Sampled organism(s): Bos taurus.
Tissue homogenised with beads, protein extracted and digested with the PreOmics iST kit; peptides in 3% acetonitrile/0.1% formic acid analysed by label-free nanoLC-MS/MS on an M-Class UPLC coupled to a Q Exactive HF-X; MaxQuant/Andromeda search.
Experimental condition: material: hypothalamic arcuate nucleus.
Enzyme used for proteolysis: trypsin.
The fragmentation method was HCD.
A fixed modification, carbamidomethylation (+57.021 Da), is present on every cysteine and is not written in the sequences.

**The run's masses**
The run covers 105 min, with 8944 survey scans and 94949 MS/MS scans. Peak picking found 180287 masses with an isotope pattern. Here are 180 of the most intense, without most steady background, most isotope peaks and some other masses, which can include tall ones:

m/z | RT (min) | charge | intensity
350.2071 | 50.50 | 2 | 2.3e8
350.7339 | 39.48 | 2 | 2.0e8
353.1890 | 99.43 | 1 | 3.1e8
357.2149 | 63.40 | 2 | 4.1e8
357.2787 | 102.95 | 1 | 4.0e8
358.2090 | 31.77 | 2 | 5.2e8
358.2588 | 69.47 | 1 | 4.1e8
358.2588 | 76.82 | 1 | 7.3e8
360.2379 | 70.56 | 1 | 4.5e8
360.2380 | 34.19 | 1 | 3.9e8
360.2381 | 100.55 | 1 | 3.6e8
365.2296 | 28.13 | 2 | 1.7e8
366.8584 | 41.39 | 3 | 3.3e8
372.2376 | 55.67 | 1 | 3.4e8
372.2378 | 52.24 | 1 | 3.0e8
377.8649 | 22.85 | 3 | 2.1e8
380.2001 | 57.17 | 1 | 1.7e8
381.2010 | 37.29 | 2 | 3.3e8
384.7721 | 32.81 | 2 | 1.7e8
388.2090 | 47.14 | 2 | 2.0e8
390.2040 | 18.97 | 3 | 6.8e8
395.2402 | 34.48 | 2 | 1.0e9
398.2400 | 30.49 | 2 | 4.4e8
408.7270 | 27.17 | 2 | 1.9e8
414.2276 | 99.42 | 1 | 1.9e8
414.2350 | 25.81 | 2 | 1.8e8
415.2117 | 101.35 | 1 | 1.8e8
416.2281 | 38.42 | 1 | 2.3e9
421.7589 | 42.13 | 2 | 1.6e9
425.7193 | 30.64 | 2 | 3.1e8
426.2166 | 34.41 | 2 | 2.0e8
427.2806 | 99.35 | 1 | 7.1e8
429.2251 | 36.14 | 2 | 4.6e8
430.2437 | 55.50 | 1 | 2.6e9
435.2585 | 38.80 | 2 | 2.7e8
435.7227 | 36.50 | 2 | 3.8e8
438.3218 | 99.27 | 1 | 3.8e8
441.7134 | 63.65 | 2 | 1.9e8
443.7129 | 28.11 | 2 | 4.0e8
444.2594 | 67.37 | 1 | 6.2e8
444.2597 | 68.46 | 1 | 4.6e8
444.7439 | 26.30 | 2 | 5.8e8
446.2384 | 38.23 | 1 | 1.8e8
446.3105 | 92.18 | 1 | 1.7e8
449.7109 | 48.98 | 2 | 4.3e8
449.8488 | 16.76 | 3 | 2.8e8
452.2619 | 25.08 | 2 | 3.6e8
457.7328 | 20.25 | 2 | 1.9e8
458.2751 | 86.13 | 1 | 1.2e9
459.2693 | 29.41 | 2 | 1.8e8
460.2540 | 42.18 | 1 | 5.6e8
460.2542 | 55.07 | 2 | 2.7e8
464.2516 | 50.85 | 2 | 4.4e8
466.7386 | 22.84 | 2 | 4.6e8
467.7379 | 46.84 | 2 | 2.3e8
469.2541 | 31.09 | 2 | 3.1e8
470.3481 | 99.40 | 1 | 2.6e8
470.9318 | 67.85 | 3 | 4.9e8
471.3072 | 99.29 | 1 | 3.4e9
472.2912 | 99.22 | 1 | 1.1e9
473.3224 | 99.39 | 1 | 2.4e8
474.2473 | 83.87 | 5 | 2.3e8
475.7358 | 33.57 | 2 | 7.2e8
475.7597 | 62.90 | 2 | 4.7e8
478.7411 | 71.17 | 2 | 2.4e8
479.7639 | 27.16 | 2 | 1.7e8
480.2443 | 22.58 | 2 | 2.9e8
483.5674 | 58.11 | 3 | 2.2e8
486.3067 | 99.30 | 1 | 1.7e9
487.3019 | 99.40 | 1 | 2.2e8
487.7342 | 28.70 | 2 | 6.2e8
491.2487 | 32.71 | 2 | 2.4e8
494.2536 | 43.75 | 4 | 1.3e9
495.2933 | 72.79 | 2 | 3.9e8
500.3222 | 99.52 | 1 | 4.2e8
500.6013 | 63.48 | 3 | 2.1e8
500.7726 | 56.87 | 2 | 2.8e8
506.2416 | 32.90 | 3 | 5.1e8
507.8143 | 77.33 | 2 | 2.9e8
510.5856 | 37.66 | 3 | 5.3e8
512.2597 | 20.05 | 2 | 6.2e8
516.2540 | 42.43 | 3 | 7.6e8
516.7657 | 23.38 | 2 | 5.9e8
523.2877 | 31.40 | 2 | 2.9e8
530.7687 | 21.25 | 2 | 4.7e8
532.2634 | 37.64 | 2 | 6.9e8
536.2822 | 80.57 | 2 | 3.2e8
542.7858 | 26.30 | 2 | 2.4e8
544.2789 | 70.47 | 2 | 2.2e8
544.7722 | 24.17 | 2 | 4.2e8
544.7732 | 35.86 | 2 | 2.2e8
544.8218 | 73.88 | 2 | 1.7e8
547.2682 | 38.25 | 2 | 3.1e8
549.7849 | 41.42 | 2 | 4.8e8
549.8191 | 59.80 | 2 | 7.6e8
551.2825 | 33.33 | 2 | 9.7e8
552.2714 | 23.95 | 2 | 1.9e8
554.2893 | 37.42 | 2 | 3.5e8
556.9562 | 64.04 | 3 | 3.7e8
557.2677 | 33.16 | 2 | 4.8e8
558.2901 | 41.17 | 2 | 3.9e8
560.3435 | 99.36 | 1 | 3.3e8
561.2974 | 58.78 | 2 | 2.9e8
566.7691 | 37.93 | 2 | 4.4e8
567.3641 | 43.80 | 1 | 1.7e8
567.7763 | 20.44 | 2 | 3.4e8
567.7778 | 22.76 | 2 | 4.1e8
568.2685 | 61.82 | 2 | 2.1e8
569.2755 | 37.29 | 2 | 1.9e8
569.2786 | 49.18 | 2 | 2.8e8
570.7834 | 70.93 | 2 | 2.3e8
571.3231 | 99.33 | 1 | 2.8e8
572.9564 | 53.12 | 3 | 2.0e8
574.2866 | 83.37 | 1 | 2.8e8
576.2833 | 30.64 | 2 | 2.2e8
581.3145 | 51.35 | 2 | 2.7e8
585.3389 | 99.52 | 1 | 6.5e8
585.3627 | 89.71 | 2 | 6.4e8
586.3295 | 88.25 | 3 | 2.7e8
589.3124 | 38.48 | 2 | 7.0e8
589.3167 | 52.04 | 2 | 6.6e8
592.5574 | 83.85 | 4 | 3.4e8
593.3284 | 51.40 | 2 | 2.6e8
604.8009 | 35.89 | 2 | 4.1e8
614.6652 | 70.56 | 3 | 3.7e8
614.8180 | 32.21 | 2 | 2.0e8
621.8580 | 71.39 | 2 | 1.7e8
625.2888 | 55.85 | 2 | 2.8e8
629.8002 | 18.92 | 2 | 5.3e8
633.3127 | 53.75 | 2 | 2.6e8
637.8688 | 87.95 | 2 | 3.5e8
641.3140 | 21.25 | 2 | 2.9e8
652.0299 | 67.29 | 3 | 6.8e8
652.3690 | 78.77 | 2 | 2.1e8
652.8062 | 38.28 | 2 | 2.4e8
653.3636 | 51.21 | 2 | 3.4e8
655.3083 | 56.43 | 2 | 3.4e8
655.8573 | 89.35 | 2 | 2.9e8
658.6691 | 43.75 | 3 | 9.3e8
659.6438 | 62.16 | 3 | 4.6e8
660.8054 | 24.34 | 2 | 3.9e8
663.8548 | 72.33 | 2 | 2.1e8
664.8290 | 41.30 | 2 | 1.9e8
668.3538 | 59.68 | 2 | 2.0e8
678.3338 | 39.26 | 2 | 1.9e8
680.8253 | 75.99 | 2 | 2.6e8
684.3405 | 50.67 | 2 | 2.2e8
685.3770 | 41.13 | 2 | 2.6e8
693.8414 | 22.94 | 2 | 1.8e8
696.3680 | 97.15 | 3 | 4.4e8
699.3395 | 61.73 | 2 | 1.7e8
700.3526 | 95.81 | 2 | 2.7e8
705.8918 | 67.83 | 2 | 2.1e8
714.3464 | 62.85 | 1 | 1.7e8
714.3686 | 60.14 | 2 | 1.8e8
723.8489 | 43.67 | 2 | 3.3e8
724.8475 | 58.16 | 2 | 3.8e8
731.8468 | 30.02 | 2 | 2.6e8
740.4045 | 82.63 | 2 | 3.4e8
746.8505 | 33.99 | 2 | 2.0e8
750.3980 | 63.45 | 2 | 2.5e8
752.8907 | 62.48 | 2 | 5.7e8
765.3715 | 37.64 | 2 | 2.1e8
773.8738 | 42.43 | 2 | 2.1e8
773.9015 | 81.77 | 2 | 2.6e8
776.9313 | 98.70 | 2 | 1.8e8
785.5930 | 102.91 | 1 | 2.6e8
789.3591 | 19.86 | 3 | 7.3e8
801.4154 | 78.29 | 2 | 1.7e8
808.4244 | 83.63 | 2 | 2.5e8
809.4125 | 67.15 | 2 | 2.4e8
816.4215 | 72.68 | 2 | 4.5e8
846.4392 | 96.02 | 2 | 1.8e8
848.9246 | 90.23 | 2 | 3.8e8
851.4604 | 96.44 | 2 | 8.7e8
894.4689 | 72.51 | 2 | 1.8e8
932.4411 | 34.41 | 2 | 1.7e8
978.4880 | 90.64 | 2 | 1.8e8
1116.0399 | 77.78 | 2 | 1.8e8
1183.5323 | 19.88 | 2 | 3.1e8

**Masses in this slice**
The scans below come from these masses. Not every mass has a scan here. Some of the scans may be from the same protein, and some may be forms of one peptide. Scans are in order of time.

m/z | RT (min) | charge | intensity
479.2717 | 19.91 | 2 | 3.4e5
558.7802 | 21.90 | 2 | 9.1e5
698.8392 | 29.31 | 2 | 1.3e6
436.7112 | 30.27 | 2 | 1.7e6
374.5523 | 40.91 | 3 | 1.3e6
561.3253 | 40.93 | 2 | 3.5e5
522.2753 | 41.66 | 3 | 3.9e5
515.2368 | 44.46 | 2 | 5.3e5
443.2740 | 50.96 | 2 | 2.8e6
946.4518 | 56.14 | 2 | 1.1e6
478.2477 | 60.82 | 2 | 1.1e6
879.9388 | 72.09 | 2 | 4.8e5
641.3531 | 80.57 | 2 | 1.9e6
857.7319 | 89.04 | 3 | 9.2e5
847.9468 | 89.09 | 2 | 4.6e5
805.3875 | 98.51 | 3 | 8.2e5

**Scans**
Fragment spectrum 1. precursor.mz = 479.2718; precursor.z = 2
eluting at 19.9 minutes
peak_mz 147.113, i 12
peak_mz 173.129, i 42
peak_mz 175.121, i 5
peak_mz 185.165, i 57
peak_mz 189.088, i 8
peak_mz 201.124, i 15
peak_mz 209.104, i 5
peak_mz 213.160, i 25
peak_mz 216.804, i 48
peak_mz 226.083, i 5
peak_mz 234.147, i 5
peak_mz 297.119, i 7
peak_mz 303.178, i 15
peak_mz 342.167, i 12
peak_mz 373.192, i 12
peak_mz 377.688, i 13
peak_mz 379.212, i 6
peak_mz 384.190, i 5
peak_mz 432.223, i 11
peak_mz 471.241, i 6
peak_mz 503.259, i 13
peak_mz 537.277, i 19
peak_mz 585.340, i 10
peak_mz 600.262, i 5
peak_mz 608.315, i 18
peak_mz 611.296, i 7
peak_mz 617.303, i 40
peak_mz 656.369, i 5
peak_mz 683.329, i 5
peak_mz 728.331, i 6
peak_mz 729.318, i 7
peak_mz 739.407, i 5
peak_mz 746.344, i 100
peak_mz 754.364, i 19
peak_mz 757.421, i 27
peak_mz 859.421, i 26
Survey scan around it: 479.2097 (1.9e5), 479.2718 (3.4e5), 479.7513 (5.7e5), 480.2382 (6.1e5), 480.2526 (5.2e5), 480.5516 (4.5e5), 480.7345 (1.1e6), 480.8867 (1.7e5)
Peaks accounted for:
147.113 → y1
234.147 → y2
585.340 → y5
656.369 → y6
757.421 → y7
379.212 → y7(2+)
201.124 → b2
739.407 → y7-H2O
303.178 → b6-H2O(2+)
173.129 → a2
Peptide call: TVTAHLTSK (99%)
Protein: BAI1 associated protein 3 (BAIAP3, A0AAA9TLY5)
Further peaks fit a co-eluting peptide: VLENAEGAR, 2+, precursor 479.75. Ions: y1 175.121, b2 213.160, y4 432.223, y5 503.259, y6 617.303, y7 746.344

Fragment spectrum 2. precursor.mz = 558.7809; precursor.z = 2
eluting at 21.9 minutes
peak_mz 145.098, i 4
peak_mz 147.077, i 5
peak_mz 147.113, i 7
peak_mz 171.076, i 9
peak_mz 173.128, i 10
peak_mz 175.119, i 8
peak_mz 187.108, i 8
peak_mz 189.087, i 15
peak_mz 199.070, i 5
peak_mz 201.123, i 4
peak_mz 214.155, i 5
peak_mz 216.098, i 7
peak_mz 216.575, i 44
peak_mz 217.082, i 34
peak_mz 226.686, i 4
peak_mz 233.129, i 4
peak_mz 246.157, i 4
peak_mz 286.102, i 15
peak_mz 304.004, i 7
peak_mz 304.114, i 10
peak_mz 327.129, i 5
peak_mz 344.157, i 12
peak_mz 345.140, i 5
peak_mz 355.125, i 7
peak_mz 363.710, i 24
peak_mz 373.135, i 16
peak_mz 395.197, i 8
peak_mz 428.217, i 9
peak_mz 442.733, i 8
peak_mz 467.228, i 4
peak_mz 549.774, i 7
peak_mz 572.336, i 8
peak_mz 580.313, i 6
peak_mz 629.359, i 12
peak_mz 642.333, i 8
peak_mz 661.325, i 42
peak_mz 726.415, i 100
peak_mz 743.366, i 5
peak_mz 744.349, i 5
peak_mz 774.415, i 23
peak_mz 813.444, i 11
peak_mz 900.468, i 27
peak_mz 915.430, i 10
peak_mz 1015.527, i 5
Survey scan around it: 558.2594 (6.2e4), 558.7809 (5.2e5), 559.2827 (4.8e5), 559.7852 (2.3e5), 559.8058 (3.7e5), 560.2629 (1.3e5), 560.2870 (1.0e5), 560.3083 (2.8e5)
Peaks accounted for:
147.113 → y1
572.336 → y5
629.359 → y6
726.415 → y7
363.710 → y7(2+)
813.444 → y8
900.468 → y9
217.082 → b2
304.114 → b3
199.070 → b2-H2O
286.102 → b3-H2O
373.135 → b4-H2O
189.087 → a2
549.774 → p-H2O(2+)
216.098 → int(SQ)
467.228 → int(PGPSQ)
Peptide call: TDSSPGPSQIK (99%)
Protein: Reversion-inducing cysteine-rich protein with Kazal motifs (RECK, E1BCI6)

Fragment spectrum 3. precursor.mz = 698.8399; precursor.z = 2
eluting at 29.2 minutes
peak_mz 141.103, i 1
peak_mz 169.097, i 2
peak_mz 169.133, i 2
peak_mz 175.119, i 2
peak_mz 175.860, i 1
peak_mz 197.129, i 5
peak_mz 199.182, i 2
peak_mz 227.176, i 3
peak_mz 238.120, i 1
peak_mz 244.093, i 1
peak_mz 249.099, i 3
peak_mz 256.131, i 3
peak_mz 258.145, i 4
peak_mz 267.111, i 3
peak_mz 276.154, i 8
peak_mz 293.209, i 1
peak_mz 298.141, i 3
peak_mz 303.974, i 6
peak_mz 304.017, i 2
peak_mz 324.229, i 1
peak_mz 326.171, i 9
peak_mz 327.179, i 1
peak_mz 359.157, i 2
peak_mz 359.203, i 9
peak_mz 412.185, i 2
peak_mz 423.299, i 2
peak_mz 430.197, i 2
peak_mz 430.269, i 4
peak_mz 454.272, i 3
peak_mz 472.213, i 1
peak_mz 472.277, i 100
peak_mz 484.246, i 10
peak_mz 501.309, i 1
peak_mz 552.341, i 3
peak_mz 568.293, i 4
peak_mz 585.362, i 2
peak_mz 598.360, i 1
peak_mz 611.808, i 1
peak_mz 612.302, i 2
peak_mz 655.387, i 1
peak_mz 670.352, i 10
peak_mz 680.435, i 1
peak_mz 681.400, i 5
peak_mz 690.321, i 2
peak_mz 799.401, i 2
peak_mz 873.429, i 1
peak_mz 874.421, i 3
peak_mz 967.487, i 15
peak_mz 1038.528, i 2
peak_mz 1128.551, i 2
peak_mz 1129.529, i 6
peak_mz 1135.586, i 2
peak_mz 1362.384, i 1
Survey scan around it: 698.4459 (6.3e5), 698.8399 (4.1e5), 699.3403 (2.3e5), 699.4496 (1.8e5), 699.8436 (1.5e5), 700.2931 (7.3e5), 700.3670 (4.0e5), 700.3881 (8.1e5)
Peaks accounted for:
175.119 → y1
359.203 → y3
670.352 → y6
799.401 → y7
967.487 → y9
484.246 → y9(2+)
1038.528 → y10
1135.586 → y11
568.293 → y11(2+)
611.808 → y12(2+)
359.157 → b4
430.197 → b5
244.093 → b3-H2O
412.185 → b5-H2O
690.321 → p-NH3(2+)
238.120 → int(SPA-H2O)
256.131 → int(SPA)
298.141 → int(PAE)
326.171 → int(EPV)
Peptide call: SSSPAPAEPVDPSR (99%)
Protein: BAI1 associated protein 3 (BAIAP3, A0AAA9TLY5)

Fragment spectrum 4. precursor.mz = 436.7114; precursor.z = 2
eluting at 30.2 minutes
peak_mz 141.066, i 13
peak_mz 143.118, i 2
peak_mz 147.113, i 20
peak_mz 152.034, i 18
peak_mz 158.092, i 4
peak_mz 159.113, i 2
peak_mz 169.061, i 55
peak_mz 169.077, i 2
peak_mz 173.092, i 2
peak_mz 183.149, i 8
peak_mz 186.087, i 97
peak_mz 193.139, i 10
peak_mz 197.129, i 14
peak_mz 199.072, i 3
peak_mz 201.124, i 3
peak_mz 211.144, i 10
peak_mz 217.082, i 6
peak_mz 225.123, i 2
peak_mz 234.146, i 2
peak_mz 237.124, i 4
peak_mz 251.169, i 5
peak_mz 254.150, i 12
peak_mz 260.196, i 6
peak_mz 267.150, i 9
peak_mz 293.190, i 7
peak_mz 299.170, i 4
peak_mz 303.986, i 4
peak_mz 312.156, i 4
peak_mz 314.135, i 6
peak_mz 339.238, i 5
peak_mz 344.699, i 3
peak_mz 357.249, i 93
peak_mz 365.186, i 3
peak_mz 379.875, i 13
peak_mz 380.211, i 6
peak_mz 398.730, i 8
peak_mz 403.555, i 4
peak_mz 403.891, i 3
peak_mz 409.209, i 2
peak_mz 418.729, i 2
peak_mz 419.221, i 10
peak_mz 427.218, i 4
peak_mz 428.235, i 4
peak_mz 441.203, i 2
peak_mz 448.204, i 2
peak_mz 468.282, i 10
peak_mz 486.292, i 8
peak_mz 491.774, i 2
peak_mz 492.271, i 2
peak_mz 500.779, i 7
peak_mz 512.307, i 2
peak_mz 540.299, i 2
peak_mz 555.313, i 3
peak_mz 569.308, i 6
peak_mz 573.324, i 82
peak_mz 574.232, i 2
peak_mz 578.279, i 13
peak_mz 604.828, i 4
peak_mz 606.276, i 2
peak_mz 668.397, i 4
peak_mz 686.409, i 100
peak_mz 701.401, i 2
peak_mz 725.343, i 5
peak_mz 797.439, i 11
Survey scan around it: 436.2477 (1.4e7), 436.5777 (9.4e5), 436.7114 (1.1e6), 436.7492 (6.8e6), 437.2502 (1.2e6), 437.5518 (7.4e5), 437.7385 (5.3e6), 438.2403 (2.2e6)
Peaks accounted for:
147.113 → y1
234.146 → y2
578.279 → y5
725.343 → y6
267.150 → a2
Peptide call: FFTDQSK (90%)
Protein: Heat shock protein 75 kDa, mitochondrial (TRAP1, Q2TBI4)
Further peaks fit a co-eluting peptide: GQISEPLK, 2+, precursor 436.25. Ions: b2 186.087, y2 260.196, b3 299.170, y3 357.249, y4 486.292, y5 573.324, y6 686.409

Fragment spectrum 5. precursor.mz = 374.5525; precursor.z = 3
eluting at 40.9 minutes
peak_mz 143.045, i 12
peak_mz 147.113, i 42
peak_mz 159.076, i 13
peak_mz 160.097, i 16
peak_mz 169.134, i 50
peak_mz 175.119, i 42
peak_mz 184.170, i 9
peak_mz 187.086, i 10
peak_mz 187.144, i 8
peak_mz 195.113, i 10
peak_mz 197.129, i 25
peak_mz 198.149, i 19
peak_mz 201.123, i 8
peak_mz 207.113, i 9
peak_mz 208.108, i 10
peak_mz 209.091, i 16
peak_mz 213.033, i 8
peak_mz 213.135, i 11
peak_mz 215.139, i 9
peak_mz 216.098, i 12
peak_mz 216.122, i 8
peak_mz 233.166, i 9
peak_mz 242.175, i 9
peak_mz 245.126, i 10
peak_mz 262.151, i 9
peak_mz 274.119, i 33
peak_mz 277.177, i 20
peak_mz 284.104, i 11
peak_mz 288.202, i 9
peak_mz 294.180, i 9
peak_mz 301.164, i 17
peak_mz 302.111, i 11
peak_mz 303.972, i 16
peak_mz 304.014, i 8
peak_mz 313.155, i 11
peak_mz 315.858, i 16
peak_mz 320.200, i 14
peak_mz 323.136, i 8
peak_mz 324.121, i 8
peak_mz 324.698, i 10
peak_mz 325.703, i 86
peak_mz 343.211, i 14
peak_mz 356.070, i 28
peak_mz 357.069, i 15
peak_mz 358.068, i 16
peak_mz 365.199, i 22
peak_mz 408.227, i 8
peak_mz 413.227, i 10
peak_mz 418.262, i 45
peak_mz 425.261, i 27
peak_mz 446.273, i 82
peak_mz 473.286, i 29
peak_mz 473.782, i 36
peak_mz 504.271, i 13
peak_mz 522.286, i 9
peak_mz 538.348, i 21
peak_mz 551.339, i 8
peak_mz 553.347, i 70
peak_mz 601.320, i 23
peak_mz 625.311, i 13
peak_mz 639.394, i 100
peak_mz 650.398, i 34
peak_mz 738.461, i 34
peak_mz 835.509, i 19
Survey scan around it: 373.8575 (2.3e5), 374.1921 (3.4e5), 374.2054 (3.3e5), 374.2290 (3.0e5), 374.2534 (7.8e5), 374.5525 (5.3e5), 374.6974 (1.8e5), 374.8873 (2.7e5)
Peaks accounted for:
175.119 → y1
288.202 → y2
425.261 → y3
213.135 → y3(2+)
538.348 → y4
639.394 → y5
320.200 → y5(2+)
738.461 → y6
835.509 → y7
418.262 → y7(2+)
159.076 → b2
473.286 → y8-H2O(2+)
473.782 → y8-NH3(2+)
Peptide call: ASQPVTLHLR (99%)
Protein: BAI1 associated protein 3 (BAIAP3, A0AAA9TLY5)

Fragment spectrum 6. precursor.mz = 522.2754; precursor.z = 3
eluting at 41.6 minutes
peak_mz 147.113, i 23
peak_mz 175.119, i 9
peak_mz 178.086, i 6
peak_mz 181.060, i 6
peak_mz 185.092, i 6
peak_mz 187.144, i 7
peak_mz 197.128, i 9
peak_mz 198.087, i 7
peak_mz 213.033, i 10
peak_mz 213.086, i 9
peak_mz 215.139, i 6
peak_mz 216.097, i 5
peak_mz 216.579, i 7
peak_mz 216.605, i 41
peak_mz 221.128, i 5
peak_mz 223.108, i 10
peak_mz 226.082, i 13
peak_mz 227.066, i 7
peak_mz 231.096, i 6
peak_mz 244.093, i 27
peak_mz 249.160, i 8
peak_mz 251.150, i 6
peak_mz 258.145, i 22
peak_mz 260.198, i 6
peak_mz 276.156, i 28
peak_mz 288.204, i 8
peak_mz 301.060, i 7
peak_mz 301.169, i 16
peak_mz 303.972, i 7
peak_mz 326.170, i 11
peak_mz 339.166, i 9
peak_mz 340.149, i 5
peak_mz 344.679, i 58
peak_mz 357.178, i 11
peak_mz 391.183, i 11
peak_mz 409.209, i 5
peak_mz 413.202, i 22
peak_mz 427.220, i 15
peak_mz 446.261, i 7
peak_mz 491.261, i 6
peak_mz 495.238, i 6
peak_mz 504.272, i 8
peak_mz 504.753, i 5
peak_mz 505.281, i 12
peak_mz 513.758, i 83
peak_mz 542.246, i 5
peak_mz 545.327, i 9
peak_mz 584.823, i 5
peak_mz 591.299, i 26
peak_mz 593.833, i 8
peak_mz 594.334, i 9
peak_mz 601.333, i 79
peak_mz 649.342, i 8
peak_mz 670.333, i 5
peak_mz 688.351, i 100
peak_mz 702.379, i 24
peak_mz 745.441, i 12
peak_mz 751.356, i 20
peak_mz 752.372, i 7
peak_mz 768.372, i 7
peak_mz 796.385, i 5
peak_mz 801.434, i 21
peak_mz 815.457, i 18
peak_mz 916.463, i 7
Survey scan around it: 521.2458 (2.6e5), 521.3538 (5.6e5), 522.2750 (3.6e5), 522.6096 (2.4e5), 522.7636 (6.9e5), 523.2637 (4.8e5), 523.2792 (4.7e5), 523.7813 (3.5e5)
Peaks accounted for: -
Peptide call: no peptide assigned

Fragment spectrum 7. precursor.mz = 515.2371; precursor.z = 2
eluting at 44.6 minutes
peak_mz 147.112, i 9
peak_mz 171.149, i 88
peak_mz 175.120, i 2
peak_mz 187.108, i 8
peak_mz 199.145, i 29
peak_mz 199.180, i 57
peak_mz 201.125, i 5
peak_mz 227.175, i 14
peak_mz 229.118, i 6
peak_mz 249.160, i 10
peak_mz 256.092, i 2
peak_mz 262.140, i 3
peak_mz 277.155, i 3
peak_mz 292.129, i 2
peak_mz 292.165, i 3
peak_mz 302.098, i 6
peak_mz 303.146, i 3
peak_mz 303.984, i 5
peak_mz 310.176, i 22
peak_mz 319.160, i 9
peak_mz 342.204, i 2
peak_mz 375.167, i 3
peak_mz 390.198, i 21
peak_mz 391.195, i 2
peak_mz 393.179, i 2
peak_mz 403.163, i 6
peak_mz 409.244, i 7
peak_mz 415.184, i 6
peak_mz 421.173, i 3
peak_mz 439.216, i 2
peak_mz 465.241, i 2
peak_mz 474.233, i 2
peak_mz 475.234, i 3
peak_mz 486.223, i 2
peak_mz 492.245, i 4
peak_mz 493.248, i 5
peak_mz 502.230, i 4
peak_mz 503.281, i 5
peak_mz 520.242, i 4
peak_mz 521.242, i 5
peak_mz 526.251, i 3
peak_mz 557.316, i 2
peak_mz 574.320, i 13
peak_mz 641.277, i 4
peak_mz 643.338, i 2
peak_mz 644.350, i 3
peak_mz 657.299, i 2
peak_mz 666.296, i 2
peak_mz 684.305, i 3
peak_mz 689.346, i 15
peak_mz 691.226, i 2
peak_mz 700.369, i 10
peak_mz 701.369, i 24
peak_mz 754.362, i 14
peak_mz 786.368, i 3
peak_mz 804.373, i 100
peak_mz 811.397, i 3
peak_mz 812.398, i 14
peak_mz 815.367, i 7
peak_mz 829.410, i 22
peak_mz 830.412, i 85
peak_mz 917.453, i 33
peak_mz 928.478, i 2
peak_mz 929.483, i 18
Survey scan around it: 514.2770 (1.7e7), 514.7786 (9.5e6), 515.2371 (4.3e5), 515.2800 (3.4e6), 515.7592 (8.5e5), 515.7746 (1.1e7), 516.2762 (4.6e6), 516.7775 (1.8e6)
Peaks accounted for:
175.120 → y1
657.299 → y5
815.367 → y7
187.108 → a2
Peptide call: DVSADFYGR (85%)
Protein: BAI1 associated protein 3 (BAIAP3, A0AAA9TLY5)
Further peaks fit a co-eluting peptide: VVEGSFVYK, 2+, precursor 514.28. Ions: y1 147.112, b2 199.145, y2 310.176, y3 409.244, y6 700.369, y7 829.410, y8 928.478

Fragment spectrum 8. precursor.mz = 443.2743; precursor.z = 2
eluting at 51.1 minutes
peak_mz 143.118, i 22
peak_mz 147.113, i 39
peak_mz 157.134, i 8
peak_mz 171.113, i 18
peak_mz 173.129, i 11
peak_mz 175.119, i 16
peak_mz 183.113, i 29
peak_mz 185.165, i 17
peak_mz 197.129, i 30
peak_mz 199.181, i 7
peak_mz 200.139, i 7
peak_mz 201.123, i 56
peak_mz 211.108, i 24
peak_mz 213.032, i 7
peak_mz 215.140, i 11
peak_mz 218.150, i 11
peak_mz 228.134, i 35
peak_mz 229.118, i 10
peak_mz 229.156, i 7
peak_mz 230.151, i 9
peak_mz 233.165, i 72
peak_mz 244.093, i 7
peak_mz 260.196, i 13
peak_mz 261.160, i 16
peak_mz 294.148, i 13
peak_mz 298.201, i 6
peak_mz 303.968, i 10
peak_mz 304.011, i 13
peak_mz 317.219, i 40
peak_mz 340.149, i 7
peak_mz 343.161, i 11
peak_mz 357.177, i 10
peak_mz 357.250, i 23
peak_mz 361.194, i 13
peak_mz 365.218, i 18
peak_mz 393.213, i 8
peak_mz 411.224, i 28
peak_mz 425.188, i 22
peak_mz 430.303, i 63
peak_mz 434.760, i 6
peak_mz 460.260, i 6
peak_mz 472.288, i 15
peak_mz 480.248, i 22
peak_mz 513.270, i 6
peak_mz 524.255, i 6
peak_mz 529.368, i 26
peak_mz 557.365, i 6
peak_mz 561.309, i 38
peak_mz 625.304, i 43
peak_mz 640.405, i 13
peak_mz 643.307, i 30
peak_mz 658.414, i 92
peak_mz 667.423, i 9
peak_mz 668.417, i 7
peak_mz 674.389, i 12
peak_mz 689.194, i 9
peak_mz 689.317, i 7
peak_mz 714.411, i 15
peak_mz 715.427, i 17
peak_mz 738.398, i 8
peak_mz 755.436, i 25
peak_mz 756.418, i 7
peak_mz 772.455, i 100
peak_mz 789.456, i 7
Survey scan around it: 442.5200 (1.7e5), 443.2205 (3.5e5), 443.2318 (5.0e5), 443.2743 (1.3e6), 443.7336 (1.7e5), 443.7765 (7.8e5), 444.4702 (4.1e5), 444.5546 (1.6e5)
Peaks accounted for:
147.113 → y1
260.196 → y2
317.219 → y3
430.303 → y4
529.368 → y5
658.414 → y6
772.455 → y7
228.134 → b2
357.177 → b3
640.405 → y6-H2O
755.436 → y7-NH3
211.108 → b2-NH3
340.149 → b3-NH3
200.139 → a2
434.760 → p-NH3(2+)
343.161 → int(NEV)
Peptide call: LNEVIGLK (99%)
Protein: BAI1 associated protein 3 (BAIAP3, A0AAA9TLY5)

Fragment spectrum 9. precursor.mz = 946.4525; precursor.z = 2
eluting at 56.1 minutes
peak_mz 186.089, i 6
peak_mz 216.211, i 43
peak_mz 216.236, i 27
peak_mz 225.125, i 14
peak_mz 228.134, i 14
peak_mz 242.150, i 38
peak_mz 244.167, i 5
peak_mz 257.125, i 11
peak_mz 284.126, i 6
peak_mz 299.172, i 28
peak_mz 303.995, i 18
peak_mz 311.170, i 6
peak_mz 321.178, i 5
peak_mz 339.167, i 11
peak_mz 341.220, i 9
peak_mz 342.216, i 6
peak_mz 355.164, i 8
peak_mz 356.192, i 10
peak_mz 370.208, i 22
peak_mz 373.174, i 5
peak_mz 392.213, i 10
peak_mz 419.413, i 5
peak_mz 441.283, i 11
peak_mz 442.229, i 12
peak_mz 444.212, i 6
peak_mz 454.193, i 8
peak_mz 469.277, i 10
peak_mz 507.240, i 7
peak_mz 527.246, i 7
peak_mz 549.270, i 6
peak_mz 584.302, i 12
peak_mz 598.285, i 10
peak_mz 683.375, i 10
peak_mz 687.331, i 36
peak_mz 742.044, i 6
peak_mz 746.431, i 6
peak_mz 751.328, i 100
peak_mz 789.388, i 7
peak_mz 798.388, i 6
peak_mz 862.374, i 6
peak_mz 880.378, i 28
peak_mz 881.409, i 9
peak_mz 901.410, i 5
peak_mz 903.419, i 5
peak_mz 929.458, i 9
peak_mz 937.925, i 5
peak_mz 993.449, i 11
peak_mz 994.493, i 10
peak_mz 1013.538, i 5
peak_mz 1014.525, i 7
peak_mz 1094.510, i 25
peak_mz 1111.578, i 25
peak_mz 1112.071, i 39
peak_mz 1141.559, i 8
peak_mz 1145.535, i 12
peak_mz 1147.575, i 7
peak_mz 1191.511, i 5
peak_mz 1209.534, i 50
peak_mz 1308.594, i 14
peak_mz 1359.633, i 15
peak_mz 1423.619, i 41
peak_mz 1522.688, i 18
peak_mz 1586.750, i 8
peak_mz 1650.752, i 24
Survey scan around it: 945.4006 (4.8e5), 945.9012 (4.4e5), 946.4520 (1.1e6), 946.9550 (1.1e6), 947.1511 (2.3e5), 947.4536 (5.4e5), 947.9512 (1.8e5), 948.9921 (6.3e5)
Peaks accounted for:
321.178 → y3
392.213 → y4
507.240 → y5
751.328 → y7
880.378 → y8
993.449 → y9
1094.510 → y10
1209.534 → y11
1308.594 → y12
1423.619 → y13
1522.688 → y14
1650.752 → y16
242.150 → b2
299.172 → b3
370.208 → b4
469.277 → b5
584.302 → b6
683.375 → b7
798.388 → b8
1141.559 → b11
687.331 → y7-CH4SO
862.374 → y8-H2O
929.458 → y9-CH4SO
1145.535 → y11-CH4SO
1191.511 → y11-H2O
1359.633 → y13-CH4SO
1586.750 → y16-CH4SO
881.409 → y17-NH3(2+)
225.125 → b2-NH3
441.283 → a5
937.925 → p-NH3(2+)
186.089 → int(QG)
228.134 → int(GAV)
257.125 → int(QGA)
356.192 → int(QGAV)
Peptide call: LQGAVDVDTLEPM(+15.99)DASSK (99%)
Protein: BAI1 associated protein 3 (BAIAP3, A0AAA9TLY5)

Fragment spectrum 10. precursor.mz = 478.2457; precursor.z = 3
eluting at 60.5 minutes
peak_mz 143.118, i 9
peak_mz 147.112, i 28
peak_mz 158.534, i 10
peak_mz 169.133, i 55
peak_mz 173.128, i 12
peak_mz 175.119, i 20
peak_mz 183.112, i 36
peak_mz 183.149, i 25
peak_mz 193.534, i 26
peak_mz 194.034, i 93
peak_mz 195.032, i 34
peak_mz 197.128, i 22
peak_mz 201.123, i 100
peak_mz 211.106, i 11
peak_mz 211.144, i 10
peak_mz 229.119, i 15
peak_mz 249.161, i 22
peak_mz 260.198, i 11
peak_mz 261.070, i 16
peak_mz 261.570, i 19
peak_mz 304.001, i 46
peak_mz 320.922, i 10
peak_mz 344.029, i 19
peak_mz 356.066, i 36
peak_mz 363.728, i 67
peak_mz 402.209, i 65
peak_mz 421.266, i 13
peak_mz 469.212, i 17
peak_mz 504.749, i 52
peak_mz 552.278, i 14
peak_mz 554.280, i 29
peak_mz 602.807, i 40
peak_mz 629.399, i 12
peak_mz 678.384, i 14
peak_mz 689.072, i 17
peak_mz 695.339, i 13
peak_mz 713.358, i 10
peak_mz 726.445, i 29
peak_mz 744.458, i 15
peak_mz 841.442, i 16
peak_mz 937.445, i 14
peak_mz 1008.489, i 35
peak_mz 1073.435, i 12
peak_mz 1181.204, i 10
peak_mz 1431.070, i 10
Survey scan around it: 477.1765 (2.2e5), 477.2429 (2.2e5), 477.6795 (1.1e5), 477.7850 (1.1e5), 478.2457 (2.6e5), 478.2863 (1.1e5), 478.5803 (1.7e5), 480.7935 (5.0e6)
Peaks accounted for:
147.112 → y1
937.445 → y7
1008.489 → y8
504.749 → y8(2+)
554.280 → y9(2+)
602.807 → y10(2+)
402.209 → y10(3+)
229.119 → b2
211.106 → b2-H2O
201.123 → a2
Peptide call: EVPVAGEDRWFK (90%)
Protein: BAI1 associated protein 3 (BAIAP3, A0AAA9TLY5)

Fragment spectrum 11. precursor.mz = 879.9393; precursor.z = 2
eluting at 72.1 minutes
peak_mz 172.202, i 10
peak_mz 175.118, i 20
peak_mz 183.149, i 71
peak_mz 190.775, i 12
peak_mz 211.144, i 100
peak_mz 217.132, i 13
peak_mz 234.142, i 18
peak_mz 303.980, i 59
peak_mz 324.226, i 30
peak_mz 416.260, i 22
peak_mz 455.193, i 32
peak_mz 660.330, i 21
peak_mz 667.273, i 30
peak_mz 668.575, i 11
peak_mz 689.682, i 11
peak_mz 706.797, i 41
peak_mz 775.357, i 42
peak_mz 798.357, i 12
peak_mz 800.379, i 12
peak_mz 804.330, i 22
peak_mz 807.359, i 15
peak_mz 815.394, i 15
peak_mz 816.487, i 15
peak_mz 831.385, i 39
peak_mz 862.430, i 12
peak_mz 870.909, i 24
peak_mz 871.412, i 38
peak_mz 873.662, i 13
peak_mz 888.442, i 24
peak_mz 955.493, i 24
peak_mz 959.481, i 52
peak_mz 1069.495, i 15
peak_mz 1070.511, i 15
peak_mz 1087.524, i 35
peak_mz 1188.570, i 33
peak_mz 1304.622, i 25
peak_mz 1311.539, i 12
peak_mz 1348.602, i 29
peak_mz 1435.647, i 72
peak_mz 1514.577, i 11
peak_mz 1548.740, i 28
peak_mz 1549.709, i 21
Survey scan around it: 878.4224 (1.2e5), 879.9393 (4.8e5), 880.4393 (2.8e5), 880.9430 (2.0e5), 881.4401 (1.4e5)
Peaks accounted for:
175.118 → y1
416.260 → y3
660.330 → y5
775.357 → y6
888.442 → y7
959.481 → y8
1087.524 → y9
1188.570 → y10
1348.602 → y11
1435.647 → y12
1548.740 → y13
211.144 → b2
324.226 → b3
1070.511 → y9-NH3
183.149 → a2
871.412 → p-NH3(2+)
Peptide call: PLLSCTQALDEDLQR (99%)
Protein: BAI1 associated protein 3 (BAIAP3, A0AAA9TLY5)

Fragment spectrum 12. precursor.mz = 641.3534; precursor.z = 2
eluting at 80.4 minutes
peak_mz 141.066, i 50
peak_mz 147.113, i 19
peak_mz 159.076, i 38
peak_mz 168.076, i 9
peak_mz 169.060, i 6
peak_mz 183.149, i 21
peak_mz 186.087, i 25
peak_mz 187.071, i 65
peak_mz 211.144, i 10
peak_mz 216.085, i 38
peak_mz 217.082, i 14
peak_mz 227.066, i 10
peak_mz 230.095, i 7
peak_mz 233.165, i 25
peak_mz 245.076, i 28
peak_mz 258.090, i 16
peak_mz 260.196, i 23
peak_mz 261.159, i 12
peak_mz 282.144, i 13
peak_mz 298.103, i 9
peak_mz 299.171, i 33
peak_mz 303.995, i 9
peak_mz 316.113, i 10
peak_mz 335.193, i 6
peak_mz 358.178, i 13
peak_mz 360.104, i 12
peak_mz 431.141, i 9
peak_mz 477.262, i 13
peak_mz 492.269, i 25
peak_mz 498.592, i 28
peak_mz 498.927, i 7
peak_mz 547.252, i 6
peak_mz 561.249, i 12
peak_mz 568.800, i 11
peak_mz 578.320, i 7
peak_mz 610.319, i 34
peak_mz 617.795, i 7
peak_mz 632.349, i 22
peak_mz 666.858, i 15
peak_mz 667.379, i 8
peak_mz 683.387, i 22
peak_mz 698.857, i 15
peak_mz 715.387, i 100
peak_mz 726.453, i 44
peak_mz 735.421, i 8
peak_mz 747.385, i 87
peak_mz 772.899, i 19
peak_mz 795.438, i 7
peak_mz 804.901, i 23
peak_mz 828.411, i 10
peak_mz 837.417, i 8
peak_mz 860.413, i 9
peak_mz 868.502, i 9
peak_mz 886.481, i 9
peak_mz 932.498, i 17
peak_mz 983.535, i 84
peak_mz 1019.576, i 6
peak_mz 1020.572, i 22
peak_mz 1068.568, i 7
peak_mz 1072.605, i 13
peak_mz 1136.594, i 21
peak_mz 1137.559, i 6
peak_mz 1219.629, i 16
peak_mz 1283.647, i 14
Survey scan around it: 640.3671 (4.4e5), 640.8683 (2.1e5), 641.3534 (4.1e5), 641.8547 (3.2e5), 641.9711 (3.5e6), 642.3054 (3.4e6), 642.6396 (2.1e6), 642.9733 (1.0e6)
Peaks accounted for:
726.453 → y6
886.481 → y7
983.535 → y8
492.269 → y8(2+)
186.087 → b2
299.171 → b3
168.076 → b2-H2O
169.060 → b2-NH3
282.144 → b3-NH3
632.349 → p-H2O(2+)
Peptide call: QGLPCPEVLLR (90%)
Protein: BAI1 associated protein 3 (BAIAP3, A0AAA9TLY5)

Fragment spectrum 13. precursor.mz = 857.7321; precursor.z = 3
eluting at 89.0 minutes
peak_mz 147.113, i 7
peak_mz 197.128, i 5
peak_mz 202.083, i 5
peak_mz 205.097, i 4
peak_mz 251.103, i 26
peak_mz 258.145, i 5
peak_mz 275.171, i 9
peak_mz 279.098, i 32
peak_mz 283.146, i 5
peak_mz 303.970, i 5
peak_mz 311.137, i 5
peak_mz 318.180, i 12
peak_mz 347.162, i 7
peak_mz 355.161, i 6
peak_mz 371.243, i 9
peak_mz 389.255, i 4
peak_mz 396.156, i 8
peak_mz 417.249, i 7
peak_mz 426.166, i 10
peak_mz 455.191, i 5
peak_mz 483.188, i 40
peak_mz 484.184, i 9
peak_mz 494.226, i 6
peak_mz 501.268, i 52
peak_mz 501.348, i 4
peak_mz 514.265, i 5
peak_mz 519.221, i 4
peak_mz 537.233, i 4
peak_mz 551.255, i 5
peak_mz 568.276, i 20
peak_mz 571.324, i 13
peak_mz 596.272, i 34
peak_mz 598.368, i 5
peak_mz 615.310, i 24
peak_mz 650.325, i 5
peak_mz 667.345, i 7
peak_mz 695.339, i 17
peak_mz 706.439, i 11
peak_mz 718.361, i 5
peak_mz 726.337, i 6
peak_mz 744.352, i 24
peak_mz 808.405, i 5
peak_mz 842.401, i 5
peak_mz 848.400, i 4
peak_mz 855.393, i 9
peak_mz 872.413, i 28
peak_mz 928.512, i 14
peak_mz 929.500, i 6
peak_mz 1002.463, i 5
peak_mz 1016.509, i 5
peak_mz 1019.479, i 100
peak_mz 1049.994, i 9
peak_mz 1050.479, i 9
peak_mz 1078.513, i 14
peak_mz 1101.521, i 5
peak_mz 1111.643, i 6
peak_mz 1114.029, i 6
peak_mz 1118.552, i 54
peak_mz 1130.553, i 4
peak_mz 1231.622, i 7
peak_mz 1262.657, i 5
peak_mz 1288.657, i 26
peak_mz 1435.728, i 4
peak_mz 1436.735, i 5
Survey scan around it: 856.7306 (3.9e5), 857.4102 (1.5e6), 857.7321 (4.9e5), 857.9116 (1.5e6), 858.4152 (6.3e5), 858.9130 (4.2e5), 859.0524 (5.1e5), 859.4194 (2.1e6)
Peaks accounted for:
371.243 → y3
598.368 → y5
928.512 → y8
1049.994 → y18(2+)
1078.513 → y19(2+)
1114.029 → y20(2+)
455.191 → b6-H2O
Peptide call: AN(+0.98)GTAGPTEDHTDDFLGCLNIPVR (85%)
Protein: BAI1 associated protein 3 (BAIAP3, A0AAA9TLY5)

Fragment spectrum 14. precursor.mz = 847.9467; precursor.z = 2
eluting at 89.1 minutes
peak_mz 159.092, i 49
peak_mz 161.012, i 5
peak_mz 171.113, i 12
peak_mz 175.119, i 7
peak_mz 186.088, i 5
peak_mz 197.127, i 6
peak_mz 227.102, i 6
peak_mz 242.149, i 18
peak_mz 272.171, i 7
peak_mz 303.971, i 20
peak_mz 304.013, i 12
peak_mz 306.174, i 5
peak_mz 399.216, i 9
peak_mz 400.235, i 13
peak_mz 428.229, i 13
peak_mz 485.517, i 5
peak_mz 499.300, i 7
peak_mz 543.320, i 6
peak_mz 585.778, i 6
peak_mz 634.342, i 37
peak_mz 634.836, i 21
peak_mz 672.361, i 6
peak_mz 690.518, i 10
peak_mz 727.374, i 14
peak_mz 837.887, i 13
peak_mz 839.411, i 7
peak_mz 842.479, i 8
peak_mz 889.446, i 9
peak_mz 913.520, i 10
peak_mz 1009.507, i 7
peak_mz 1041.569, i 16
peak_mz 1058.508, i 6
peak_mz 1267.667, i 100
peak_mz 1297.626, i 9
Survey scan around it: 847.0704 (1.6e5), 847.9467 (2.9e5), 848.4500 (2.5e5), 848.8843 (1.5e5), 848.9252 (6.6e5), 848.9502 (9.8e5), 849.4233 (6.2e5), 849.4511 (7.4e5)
Peaks accounted for:
175.119 → y1
272.171 → y2
543.320 → y5
672.361 → y6
842.479 → y8
913.520 → y9
1041.569 → y11
1267.667 → y13
634.342 → y13(2+)
727.374 → y14(2+)
171.113 → b2
242.149 → b3
428.229 → b4
400.235 → a4
227.102 → int(PE)
159.092 → Imm-W
Peptide call: GLAWPEGAAGLEGTLPR (99%)
Protein: BAI1 associated protein 3 (BAIAP3, A0AAA9TLY5)

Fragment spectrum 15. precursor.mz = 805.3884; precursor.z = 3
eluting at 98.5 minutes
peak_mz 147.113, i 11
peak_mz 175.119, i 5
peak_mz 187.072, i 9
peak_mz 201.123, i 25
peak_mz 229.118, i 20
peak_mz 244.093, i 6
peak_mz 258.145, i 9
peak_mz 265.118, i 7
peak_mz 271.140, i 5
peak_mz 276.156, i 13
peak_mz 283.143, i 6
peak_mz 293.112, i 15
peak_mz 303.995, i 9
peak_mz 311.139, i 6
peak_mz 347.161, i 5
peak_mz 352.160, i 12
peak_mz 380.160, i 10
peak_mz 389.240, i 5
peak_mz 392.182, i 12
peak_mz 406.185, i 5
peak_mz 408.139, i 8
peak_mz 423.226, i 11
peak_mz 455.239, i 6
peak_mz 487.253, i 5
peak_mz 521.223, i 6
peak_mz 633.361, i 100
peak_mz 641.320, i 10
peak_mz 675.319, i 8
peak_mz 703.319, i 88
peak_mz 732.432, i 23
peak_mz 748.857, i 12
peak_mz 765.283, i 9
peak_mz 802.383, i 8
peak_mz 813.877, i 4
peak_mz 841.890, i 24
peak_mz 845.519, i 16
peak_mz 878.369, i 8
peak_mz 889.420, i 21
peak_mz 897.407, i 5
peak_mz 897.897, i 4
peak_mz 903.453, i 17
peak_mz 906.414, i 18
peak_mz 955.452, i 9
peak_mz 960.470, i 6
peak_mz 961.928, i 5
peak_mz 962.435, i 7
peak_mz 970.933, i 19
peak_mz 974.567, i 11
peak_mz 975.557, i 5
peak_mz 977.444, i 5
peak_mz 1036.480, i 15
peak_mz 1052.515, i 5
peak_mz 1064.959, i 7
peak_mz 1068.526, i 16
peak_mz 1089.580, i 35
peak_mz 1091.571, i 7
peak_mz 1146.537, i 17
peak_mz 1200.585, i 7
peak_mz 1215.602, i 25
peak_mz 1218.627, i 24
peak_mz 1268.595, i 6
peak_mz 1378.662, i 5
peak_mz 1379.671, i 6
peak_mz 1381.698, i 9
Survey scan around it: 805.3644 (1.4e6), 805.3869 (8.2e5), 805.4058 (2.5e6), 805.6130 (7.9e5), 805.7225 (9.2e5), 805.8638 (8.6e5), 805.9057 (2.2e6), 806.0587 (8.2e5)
Peaks accounted for:
175.119 → y1
406.185 → y3
703.319 → y6
352.160 → y6(2+)
802.383 → y7
889.420 → y8
1036.480 → y9
955.452 → b8
1068.526 → b9
1215.602 → b10
1378.662 → b11
408.139 → int(YDE)
521.223 → int(YDEL)
1379.671 → b11 isotope
Peptide call: TLHPVYDELFYFSVPAEACR (90%)
Protein: BAI1 associated protein 3 (BAIAP3, A0AAA9TLY5)
Further peaks fit a co-eluting peptide: AFVHWYVGEGMEEGEFSEAREDMAALEK, 4+, precursor 805.11. Ions: y1 147.113, y2 276.156, y3 389.240, b4 455.239, b5 641.320, b7 903.453, b8 960.470, b10 1146.537

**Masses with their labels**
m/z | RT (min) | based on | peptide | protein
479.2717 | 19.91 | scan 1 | TVTAHLTSK | BAIAP3
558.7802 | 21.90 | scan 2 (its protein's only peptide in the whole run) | TDSSPGPSQIK | RECK (rests on one peptide)
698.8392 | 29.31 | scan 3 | SSSPAPAEPVDPSR | BAIAP3
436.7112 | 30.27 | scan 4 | FFTDQSK | TRAP1
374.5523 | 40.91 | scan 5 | ASQPVTLHLR | BAIAP3
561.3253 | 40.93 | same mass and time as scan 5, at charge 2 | ASQPVTLHLR | BAIAP3
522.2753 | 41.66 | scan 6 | no label | -
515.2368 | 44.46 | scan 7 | DVSADFYGR | BAIAP3
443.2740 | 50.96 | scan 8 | LNEVIGLK | BAIAP3
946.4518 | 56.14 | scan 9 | LQGAVDVDTLEPM(+15.99)DASSK | BAIAP3
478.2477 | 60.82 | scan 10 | EVPVAGEDRWFK | BAIAP3
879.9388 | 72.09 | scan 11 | PLLSCTQALDEDLQR | BAIAP3
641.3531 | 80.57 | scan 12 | QGLPCPEVLLR | BAIAP3
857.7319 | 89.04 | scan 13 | AN(+0.98)GTAGPTEDHTDDFLGCLNIPVR | BAIAP3
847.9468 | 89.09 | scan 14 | GLAWPEGAAGLEGTLPR | BAIAP3
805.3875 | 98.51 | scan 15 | TLHPVYDELFYFSVPAEACR | BAIAP3

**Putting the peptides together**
- Scans 1, 3, 5, 7, 8, 9, 10, 11, 12, 13, 14 and 15: 12 peptides of BAI1 associated protein 3 (BAIAP3, A0AAA9TLY5). These scans cover residues 67-91, 274-281, 296-331, 680-697, 788-819, 823-831, 903-911, 1039-1058 and 1104-1113 of its 1152 residues.